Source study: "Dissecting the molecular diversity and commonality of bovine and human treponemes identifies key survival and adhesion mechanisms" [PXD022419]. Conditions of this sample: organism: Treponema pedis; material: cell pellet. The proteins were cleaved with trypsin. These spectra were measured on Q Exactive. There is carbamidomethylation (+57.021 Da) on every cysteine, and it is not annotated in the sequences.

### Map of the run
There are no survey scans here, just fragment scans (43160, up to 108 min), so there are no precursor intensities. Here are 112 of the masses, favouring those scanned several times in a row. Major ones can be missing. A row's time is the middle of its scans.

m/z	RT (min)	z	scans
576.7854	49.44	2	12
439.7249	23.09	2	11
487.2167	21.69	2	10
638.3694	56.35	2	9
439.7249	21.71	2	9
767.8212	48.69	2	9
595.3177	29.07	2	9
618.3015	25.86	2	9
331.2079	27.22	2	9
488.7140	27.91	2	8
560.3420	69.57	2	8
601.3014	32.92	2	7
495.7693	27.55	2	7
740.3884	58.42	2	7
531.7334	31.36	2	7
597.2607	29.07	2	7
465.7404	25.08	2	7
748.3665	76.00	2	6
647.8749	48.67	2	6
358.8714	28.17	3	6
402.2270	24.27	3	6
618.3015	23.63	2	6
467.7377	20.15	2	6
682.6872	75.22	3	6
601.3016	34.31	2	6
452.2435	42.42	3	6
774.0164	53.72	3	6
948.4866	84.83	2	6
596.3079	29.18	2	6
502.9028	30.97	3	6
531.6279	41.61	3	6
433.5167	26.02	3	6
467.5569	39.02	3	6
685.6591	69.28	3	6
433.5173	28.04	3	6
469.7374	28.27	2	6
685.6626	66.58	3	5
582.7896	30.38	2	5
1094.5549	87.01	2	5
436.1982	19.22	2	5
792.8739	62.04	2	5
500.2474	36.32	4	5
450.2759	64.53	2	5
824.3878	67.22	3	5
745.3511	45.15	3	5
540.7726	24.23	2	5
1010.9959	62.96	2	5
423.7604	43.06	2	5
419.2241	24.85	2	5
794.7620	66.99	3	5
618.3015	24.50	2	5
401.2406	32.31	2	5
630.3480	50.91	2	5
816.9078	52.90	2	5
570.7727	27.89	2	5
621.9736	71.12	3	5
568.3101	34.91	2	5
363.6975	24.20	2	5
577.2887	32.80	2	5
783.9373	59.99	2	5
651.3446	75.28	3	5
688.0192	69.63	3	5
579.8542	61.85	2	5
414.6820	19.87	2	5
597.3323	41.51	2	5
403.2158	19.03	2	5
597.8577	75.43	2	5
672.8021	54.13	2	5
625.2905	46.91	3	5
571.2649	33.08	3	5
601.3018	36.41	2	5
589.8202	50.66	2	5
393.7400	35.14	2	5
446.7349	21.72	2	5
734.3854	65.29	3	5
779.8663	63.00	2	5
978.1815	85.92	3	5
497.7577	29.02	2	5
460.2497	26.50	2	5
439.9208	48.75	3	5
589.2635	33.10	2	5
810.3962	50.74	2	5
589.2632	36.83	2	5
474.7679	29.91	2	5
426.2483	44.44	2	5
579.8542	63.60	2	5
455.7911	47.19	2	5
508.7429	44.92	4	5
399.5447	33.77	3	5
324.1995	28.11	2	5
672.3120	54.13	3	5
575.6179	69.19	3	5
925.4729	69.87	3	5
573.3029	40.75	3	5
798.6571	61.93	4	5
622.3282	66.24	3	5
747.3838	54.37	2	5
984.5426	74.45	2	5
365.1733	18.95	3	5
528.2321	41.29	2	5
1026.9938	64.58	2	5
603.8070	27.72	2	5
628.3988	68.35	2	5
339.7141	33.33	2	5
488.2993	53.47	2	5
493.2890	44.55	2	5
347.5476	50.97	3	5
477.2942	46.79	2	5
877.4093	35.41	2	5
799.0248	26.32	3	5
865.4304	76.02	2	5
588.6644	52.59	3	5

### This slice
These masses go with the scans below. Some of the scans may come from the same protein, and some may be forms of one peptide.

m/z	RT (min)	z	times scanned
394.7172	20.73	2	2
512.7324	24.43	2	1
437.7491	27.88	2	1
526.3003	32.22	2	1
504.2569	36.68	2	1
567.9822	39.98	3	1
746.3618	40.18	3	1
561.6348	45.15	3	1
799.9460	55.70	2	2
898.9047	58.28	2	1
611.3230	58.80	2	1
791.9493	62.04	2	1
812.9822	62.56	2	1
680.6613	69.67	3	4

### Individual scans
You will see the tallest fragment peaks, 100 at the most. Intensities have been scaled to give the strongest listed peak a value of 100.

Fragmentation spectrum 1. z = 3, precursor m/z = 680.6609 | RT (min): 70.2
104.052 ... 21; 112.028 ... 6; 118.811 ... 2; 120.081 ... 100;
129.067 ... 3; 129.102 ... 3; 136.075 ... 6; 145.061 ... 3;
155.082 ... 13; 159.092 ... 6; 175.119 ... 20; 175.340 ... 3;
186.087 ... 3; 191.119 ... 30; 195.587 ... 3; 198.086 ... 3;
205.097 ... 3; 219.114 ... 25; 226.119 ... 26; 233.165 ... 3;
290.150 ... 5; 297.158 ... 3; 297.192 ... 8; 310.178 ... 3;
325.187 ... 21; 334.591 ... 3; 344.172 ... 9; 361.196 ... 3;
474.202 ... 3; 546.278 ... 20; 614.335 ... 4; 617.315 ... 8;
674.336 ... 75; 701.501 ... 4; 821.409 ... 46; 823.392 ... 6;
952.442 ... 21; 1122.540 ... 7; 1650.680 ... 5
Sequences that fit: unknown

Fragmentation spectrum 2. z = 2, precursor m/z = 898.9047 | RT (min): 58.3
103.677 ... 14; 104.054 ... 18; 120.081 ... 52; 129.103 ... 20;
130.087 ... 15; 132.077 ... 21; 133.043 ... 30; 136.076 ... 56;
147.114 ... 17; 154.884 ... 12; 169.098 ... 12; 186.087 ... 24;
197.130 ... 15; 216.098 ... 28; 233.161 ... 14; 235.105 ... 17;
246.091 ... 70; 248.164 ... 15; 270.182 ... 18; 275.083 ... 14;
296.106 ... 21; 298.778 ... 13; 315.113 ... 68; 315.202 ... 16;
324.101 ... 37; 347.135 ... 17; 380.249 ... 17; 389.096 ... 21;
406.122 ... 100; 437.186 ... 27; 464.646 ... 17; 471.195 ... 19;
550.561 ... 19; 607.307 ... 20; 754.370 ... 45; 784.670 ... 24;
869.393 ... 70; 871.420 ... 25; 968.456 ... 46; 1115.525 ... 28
Sequences that fit:
#1 MNCYLFVDFGSTNTK (very strong)
Protein: Glutamate mutase (mutL2, S5ZZA6, Treponema pedis)
Peak identities: {"406.12": "b3", "869.39": "y8", "246.09": "b2", "136.08": "imm(Y)", "120.08": "imm(F)", "968.46": "y9", "754.37": "y7", "324.10": "internal CY", "133.04": "imm(C(cam))", "1115.53": "y10", "216.10": "internal TN", "437.19": "internal CYL", "296.11": "internal CY-CO", "389.10": "b3-NH3", "129.10": "y1-H2O", "607.31": "y6", "104.05": "imm(M)", "147.11": "y1", "248.16": "y2", "130.09": "y1-NH3", "275.08": "internal NC"}

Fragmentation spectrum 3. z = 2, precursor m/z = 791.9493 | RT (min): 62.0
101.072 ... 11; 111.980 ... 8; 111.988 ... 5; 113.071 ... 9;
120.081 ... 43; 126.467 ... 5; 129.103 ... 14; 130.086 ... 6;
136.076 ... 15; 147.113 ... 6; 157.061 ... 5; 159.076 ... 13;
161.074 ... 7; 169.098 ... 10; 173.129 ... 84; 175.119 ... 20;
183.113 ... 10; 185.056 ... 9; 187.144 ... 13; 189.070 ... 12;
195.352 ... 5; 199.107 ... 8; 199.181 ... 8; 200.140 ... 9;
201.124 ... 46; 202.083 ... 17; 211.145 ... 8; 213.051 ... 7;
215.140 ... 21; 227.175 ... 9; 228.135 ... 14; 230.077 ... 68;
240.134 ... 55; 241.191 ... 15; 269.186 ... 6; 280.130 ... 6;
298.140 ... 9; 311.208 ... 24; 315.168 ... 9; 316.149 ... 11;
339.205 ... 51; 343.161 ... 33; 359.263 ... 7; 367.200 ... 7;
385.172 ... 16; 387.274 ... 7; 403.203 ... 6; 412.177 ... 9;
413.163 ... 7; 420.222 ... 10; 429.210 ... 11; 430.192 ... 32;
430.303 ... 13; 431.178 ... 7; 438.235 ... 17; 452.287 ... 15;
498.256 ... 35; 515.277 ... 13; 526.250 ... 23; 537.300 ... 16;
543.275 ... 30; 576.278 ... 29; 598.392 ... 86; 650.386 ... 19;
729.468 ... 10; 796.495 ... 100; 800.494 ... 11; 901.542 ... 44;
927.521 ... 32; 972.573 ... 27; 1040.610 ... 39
Sequences that fit:
#1 SIDNILMPTPAAVLK (very strong)
Protein: Glutamate mutase (mutL2, S5ZZA6, Treponema pedis)
Peak identities: {"796.50": "y8", "598.39": "y6", "173.13": "a2", "240.13": "internal PAA", "339.21": "internal PAAV", "201.12": "b2", "1040.61": "y10", "343.16": "internal IDN", "430.19": "b4", "927.52": "y9", "543.28": "b5", "526.25": "b5-NH3", "438.24": "internal PTPAA", "537.30": "internal PTPAAV", "452.29": "internal PAAVL", "129.10": "y1-H2O", "430.30": "y4", "316.15": "b3", "183.11": "b2-H2O", "412.18": "b4-H2O", "298.14": "b3-H2O", "413.16": "b4-NH3", "367.20": "internal PTPA", "359.26": "y3", "130.09": "y1-NH3", "147.11": "y1"}
Further peaks fit a co-eluting peptide: GMLTGTVSQNVDAQATATLQVLR, charge 3, m/z 792.09; its peaks: y1 175.12, b2 189.07, y3 387.27, b4 403.20, y7 800.49, y8 901.54

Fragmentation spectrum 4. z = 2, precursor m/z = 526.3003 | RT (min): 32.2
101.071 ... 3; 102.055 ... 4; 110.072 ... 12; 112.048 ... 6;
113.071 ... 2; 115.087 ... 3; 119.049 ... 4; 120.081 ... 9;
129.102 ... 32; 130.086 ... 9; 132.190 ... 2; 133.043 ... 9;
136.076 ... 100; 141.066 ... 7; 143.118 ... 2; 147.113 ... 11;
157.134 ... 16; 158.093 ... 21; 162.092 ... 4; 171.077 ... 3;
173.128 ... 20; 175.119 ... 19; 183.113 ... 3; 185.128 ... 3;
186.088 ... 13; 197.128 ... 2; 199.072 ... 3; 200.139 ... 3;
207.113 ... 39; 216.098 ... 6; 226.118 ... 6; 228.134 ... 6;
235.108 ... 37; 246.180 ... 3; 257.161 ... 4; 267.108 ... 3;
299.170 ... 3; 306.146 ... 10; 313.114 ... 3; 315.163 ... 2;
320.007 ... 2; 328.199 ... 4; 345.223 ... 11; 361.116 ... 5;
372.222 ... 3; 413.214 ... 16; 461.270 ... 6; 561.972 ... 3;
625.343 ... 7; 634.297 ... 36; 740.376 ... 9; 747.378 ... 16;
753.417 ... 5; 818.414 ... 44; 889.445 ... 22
Sequences that fit:
#1 NAINLLHEK (strong)
Protein: Glutamate mutase (mutL2, S5ZZA6, Treponema pedis)
Peak identities: {"129.10": "y1-H2O", "158.09": "a2", "413.21": "b4", "186.09": "b2", "110.07": "imm(H)", "147.11": "y1", "130.09": "y1-NH3", "753.42": "y6", "102.06": "imm(E)", "299.17": "b3"}
Further peaks fit a co-eluting peptide: YAALCEAVR, charge 2, m/z 526.76; its peaks: y1 175.12, b2 235.11, b3 306.15, y3 345.22, y5 634.30, y6 747.38, y7 818.41

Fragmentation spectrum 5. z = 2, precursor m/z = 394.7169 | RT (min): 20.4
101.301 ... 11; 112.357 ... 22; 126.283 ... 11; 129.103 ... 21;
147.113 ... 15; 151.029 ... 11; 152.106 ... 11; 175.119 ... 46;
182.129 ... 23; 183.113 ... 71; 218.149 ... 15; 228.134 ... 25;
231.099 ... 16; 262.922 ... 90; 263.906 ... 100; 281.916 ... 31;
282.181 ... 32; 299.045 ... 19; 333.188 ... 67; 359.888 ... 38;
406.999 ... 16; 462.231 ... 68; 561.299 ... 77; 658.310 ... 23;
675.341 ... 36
Sequences that fit:
#1 LNVESAR (strong)
Protein: Glutamate mutase (mutL2, S5ZZA6, Treponema pedis)
Peak identities: {"561.30": "y5", "462.23": "y4", "333.19": "y3", "175.12": "y1", "675.34": "y6", "228.13": "b2", "658.31": "y6-NH3"}

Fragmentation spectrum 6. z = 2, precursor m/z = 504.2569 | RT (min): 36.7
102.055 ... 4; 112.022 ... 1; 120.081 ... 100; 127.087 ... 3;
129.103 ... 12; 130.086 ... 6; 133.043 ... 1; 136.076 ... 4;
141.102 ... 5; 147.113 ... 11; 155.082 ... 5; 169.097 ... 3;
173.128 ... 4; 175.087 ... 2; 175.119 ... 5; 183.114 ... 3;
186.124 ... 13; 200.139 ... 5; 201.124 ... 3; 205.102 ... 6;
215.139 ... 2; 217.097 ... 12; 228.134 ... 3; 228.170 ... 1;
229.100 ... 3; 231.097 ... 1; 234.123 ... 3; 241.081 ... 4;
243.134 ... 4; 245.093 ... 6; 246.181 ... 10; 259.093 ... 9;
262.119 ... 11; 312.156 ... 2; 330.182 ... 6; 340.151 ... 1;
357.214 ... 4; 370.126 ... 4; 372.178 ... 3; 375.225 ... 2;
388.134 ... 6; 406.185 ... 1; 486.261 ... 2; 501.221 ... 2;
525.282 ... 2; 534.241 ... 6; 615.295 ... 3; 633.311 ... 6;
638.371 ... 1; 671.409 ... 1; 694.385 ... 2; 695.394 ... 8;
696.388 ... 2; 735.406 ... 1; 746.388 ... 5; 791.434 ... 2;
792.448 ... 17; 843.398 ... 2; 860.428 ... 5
Sequences that fit:
#1 FNIEEEVK (very strong)
Protein: Glutamate mutase (mutL2, S5ZZA6, Treponema pedis)
Peak identities: {"120.08": "imm(F)", "129.10": "y1-H2O", "147.11": "y1", "262.12": "b2", "246.18": "y2", "259.09": "internal EE", "633.31": "y5", "130.09": "y1-NH3", "245.09": "b2-NH3", "388.13": "internal EEE", "860.43": "y7", "200.14": "internal NI-CO", "746.39": "y6", "370.13": "internal EEE-H2O", "102.06": "imm(E)", "243.13": "internal IE", "357.21": "y3-H2O", "241.08": "internal EE-H2O", "372.18": "internal IEE", "234.12": "a2", "228.13": "internal NI", "615.30": "y5-H2O", "501.22": "internal IEEE", "375.23": "y3", "486.26": "y4-H2O", "215.14": "internal IE-CO", "843.40": "b7-H2O", "231.10": "internal EE-CO", "228.17": "y2-H2O"}

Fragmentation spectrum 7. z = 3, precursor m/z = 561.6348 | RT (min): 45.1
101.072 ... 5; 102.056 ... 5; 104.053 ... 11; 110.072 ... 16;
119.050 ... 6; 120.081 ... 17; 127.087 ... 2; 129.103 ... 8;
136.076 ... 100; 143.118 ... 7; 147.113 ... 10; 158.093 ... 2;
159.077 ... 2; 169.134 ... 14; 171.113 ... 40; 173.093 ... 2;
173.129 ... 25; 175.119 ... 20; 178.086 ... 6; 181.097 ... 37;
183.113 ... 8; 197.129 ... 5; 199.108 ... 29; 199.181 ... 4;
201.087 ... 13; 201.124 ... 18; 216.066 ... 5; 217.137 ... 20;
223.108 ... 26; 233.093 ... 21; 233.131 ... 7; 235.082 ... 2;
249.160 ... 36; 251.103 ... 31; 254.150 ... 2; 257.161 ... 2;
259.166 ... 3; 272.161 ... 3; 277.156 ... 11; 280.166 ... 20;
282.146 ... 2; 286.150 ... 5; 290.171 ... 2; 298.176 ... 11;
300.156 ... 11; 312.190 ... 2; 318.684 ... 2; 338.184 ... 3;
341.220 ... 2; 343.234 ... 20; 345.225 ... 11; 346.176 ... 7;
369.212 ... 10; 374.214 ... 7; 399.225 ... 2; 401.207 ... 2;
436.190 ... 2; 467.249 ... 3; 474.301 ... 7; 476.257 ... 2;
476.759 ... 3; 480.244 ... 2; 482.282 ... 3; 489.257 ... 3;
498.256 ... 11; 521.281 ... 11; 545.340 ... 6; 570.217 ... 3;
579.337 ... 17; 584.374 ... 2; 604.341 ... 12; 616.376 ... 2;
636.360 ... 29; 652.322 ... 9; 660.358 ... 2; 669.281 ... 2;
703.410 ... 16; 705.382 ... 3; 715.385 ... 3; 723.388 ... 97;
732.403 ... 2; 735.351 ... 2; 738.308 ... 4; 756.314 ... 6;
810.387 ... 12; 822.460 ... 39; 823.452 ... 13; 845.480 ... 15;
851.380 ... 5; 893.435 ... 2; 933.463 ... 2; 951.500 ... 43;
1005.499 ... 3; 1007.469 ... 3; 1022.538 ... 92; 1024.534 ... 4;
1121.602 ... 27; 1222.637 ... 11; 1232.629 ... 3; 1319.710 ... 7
Sequences that fit:
#1 YSLPTVAEVSGPHGLR (very strong)
Protein: Glutamate mutase (mutL2, S5ZZA6, Treponema pedis)
Peak identities: {"136.08": "imm(Y)", "723.39": "y7", "1022.54": "y10", "951.50": "y9", "171.11": "internal VA", "822.46": "y8", "181.10": "internal PT-H2O", "251.10": "b2", "199.11": "internal PT", "636.36": "y6", "1121.60": "y11", "223.11": "a2", "173.13": "internal SL-CO", "233.09": "b2-H2O", "175.12": "y1", "280.17": "internal SLP-H2O", "201.12": "internal SL", "579.34": "y5", "110.07": "imm(H)", "201.09": "internal AE", "298.18": "internal SLP", "300.16": "internal VAE", "498.26": "internal PTVAE", "345.23": "y3", "369.21": "internal PTVA", "183.11": "internal SL-H2O", "233.13": "y4-NH3^2+", "346.18": "b3-H2O", "1319.71": "y13", "143.12": "internal VA-CO", "102.06": "imm(E)", "467.25": "y9-H2O^2+", "1005.50": "y10-NH3", "272.16": "internal TVA", "482.28": "y4", "705.38": "y7-H2O", "254.15": "internal TVA-H2O", "660.36": "y13^2+", "282.15": "internal VAE-H2O", "732.40": "b7", "290.17": "y5^2+", "476.26": "y9^2+", "158.09": "y1-NH3", "318.68": "y6^2+", "399.23": "internal SLPT", "312.19": "internal LPT", "173.09": "internal AE-CO"}

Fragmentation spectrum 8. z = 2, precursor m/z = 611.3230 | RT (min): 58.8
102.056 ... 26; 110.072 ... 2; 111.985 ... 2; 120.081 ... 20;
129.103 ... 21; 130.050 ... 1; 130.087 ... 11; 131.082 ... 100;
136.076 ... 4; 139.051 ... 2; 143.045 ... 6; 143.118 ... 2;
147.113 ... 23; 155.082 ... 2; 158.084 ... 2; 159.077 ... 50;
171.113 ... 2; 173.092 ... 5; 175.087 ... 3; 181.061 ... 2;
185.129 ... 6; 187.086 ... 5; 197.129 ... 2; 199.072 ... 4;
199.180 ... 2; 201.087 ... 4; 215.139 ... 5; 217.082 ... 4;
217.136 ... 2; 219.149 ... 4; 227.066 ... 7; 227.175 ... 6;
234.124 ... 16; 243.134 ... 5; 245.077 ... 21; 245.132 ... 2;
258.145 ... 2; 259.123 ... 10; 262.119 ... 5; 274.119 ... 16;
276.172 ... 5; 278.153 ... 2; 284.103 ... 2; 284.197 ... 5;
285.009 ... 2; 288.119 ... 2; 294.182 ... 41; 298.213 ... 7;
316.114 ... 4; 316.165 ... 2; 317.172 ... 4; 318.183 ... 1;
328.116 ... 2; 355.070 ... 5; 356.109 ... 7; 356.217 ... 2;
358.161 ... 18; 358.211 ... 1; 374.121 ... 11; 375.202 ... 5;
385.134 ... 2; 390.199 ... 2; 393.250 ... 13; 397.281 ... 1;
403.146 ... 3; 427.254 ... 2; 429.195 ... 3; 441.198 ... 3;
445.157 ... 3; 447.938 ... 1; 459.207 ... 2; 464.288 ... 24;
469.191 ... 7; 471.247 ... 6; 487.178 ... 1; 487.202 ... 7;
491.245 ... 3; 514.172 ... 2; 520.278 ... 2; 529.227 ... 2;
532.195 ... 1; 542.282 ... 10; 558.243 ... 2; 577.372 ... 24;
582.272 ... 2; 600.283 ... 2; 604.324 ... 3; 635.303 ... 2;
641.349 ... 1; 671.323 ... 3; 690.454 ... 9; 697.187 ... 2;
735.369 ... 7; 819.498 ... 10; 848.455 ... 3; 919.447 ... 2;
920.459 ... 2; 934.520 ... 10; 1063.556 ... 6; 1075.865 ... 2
Sequences that fit:
#1 SAEDEIIAVFK (very strong)
Protein: Glutamate mutase (mutL2, S5ZZA6, Treponema pedis)
Peak identities: {"131.08": "a2", "159.08": "b2", "294.18": "y2", "102.06": "imm(E)", "577.37": "y5", "464.29": "y4", "147.11": "y1", "245.08": "internal ED", "129.10": "y1-H2O", "120.08": "imm(F)", "358.16": "internal DEI", "393.25": "y3", "374.12": "internal EDE", "130.09": "y1-NH3", "934.52": "y8", "819.50": "y7", "690.45": "y6", "356.11": "internal EDE-H2O", "227.07": "internal ED-H2O", "487.20": "internal EDEI", "298.21": "internal IIA", "185.13": "internal IA", "227.18": "internal II", "471.25": "internal DEII", "284.20": "internal IAV", "215.14": "internal EI-CO", "243.13": "internal EI", "173.09": "internal AE-CO", "276.17": "y2-H2O", "201.09": "internal AE", "217.08": "internal ED-CO", "316.11": "internal AED", "403.15": "b4", "445.16": "internal AEDE", "385.13": "b4-H2O", "143.12": "internal AV-CO", "171.11": "internal AV", "199.18": "internal II-CO", "356.22": "internal EII", "288.12": "b3", "427.25": "internal EIIA", "397.28": "internal IIAV", "318.18": "internal AVF"}
Further peaks fit a co-eluting peptide: NFLLMLTNEK, charge 2, m/z 611.83; its peaks: b2 262.12, b3 375.20, y3 390.20, y4 491.25, y6 735.37, y7 848.46

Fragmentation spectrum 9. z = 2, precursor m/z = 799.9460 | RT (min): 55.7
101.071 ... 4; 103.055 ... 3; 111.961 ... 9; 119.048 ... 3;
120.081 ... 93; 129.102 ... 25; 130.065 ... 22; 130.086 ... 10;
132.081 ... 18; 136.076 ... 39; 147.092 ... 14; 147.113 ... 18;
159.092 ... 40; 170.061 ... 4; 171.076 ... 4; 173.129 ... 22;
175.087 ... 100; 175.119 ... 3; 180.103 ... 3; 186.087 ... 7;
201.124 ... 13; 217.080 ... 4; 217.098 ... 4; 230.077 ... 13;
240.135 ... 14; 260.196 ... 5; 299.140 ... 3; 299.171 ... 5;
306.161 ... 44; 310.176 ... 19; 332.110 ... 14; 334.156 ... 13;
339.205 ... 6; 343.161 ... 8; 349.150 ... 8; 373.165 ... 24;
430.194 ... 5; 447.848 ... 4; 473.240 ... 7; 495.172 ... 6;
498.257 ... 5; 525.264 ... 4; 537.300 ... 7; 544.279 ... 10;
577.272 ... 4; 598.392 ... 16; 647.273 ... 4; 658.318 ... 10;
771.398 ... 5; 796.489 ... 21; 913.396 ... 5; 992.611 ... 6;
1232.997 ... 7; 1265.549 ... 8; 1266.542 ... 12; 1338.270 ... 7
Relative to scan 3, the neutral mass is about 15.99 Da heavier. Recurring here: that scan's b2, b4, y1, y6 and y8.
Sequences that fit:
#1 SIDNILM[+15.9949]PTPAAVLK (strong)
Protein: Glutamate mutase (mutL2, S5ZZA6, Treponema pedis)
Peak identities: {"129.10": "y1-H2O", "173.13": "a2", "796.49": "y8", "147.11": "y1", "598.39": "y6", "201.12": "b2", "130.09": "y1-NH3", "992.61": "y10-CH4SO", "260.20": "y2", "430.19": "b4", "525.26": "b5-H2O"}

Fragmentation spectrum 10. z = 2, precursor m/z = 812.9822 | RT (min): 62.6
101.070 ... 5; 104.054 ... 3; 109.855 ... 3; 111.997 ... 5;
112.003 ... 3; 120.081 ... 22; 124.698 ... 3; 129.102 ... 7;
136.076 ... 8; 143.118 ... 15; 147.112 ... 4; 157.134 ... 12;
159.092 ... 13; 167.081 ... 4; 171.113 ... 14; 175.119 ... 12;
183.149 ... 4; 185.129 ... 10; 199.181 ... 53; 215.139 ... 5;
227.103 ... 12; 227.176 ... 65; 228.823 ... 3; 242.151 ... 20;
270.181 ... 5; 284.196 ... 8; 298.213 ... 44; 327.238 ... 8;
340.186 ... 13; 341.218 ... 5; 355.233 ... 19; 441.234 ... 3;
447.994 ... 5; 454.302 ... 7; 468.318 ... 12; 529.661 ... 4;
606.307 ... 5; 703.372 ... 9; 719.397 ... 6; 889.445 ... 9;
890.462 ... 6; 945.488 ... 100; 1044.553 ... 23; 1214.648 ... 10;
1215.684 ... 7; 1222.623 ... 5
Sequences that fit:
#1 IIAIGLVPELTSEAAK (very strong)
Protein: Glutamate mutase (mutL2, S5ZZA6, Treponema pedis)
Peak identities: {"945.49": "y9", "227.18": "b2", "199.18": "a2", "298.21": "b3", "1044.55": "y10", "242.15": "internal AIG", "355.23": "internal IAIG", "143.12": "internal IG-CO", "171.11": "internal IG", "340.19": "internal PEL", "227.10": "internal PE", "157.13": "internal IA-CO", "468.32": "b5", "185.13": "internal IA", "1214.65": "y12", "284.20": "internal IGL", "129.10": "y1-H2O", "719.40": "y7", "606.31": "y6", "270.18": "internal GLV", "215.14": "internal LT", "147.11": "y1", "441.23": "internal PELT"}

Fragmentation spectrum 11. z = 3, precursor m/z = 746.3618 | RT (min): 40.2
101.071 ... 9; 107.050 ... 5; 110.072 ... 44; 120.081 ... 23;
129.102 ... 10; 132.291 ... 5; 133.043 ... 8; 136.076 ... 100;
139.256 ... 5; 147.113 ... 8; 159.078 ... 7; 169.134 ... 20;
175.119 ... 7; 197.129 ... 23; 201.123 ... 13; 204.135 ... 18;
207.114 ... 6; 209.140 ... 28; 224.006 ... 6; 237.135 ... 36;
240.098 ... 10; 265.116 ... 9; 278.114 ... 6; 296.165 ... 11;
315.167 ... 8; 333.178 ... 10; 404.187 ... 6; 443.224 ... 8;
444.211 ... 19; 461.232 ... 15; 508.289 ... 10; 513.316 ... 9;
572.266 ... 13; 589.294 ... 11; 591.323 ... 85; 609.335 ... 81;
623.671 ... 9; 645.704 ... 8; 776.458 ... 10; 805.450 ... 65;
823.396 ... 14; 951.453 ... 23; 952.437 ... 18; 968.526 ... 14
Sequences that fit:
#1 HVGTLTPVYTGCGASFQQEGK (very strong)
Protein: Glutamate mutase (mutL2, S5ZZA6, Treponema pedis)
Peak identities: {"136.08": "imm(Y)", "591.32": "b6-H2O", "609.34": "b6", "110.07": "imm(H)", "237.14": "b2", "209.14": "a2", "951.45": "y9", "120.08": "imm(F)", "197.13": "internal PV", "169.13": "internal PV-CO", "444.21": "y4-NH3", "204.14": "y2", "461.23": "y4", "968.53": "b9", "823.40": "y7", "572.27": "y5-NH3", "589.29": "y5", "296.17": "b6-H2O^2+", "129.10": "y1-H2O", "333.18": "y3", "508.29": "b5", "101.07": "imm(Q)", "265.12": "internal YT", "133.04": "imm(C(cam))", "443.22": "y4-H2O", "147.11": "y1", "315.17": "y3-H2O", "159.08": "internal GT"}

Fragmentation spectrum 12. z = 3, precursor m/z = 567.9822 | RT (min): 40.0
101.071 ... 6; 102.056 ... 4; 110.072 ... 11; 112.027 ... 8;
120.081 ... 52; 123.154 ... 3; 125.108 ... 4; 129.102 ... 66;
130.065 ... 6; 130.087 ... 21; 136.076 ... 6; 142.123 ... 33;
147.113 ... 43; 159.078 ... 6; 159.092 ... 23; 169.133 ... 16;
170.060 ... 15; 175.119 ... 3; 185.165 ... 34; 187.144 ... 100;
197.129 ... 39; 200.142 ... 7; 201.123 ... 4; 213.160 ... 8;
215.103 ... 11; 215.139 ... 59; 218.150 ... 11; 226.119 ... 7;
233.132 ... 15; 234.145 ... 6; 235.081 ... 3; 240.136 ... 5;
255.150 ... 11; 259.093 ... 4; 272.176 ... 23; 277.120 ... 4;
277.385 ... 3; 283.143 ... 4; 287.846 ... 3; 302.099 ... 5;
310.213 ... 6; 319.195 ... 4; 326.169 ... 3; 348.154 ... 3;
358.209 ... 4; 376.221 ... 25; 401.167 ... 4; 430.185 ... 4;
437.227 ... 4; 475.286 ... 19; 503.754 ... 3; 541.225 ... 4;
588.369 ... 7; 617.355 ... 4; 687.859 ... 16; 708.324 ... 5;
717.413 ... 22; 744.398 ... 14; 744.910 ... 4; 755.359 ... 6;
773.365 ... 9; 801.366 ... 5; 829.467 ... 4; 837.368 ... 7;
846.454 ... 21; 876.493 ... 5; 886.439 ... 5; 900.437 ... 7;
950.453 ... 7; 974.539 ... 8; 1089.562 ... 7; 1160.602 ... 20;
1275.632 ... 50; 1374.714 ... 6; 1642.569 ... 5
Sequences that fit:
#1 ITLVDADKEEIVGTAK (very strong)
Protein: Glutamate mutase (mutL2, S5ZZA6, Treponema pedis)
Peak identities: {"187.14": "a2", "129.10": "y1-H2O", "215.14": "b2", "1275.63": "y12", "147.11": "y1", "197.13": "b2-H2O", "185.17": "internal LV-CO", "376.22": "y4", "717.41": "y7", "130.09": "y1-NH3", "846.45": "y8", "1160.60": "y11", "475.29": "y5", "687.86": "y13^2+", "744.40": "y14^2+", "218.15": "y2", "215.10": "internal VD", "213.16": "internal LV", "974.54": "y9", "588.37": "y6", "1089.56": "y10", "310.21": "b3-H2O", "1374.71": "y13", "302.10": "internal DAD", "358.21": "y4-H2O", "201.12": "y2-NH3", "102.06": "imm(E)", "319.20": "y3", "401.17": "internal VDAD", "259.09": "internal EE"}

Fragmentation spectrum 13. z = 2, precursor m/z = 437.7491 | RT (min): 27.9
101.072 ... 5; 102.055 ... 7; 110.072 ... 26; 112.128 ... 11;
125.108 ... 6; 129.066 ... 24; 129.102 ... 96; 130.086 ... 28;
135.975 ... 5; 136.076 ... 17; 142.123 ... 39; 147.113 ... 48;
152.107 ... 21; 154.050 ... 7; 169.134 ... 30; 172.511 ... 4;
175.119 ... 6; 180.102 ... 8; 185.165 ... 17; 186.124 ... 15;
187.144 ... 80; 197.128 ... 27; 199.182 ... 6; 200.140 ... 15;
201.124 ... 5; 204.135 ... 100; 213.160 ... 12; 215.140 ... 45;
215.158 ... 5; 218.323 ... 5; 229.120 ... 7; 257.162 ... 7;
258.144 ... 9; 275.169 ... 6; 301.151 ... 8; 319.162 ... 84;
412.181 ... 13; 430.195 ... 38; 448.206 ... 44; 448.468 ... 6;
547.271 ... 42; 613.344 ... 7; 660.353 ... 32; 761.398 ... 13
Compared with scan 12, this peptide measures about 827.44 Da lighter. Recurring here: scan 12's b2 and y1. Moved by the same mass: scan 12's y13 to 547.27 (y5 here).
Sequences that fit:
#1 ITLVDADK (very strong)
Protein: Glutamate mutase (mutL2, S5ZZA6, Treponema pedis)
Peak identities: {"129.10": "y1-H2O", "187.14": "a2", "147.11": "y1", "215.14": "b2", "448.21": "y4", "547.27": "y5", "430.20": "y4-H2O", "660.35": "y6", "130.09": "y1-NH3", "197.13": "b2-H2O", "761.40": "y7", "613.34": "b6"}

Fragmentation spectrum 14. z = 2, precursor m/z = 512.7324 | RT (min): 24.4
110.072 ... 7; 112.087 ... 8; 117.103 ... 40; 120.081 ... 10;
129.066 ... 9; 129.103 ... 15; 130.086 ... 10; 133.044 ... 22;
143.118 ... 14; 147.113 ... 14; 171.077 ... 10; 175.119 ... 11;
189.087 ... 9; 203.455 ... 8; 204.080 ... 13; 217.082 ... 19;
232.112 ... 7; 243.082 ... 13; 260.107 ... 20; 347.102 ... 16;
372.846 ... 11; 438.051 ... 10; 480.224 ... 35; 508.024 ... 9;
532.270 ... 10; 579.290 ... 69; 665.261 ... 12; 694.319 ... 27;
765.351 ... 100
Sequences that fit:
#1 VCADVSMSR (very strong)
Protein: Glutamate mutase (mutL2, S5ZZA6, Treponema pedis)
Peak identities: {"765.35": "y7", "579.29": "y5", "480.22": "y4", "694.32": "y6", "133.04": "imm(C(cam))", "260.11": "b2", "347.10": "internal CAD", "175.12": "y1", "112.09": "imm(R-NH3)", "232.11": "a2"}

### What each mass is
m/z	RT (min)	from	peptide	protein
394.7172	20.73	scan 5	LNVESAR	mutL2
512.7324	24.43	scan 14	VCADVSMSR	mutL2
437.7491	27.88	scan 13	ITLVDADK	mutL2
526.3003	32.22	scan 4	NAINLLHEK	mutL2
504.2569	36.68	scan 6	FNIEEEVK	mutL2
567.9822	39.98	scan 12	ITLVDADKEEIVGTAK	mutL2
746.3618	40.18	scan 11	HVGTLTPVYTGCGASFQQEGK	mutL2
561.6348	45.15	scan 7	YSLPTVAEVSGPHGLR	mutL2
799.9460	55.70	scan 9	SIDNILM[+15.9949]PTPAAVLK	mutL2
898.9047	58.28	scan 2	MNCYLFVDFGSTNTK	mutL2
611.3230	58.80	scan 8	SAEDEIIAVFK	mutL2
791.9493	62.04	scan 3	SIDNILMPTPAAVLK	mutL2
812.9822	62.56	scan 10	IIAIGLVPELTSEAAK	mutL2
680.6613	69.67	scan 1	not assigned	-

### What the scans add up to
- Scans 2, 3, 4, 5, 6, 7, 8, 9, 10, 11, 12, 13 and 14: 12 peptides of Glutamate mutase (mutL2, S5ZZA6, Treponema pedis). These scans cover residues 1-31, 46-54, 76-91, 162-172, 190-196, 219-233, 298-313, 322-329 and 354-383 of its 459 residues.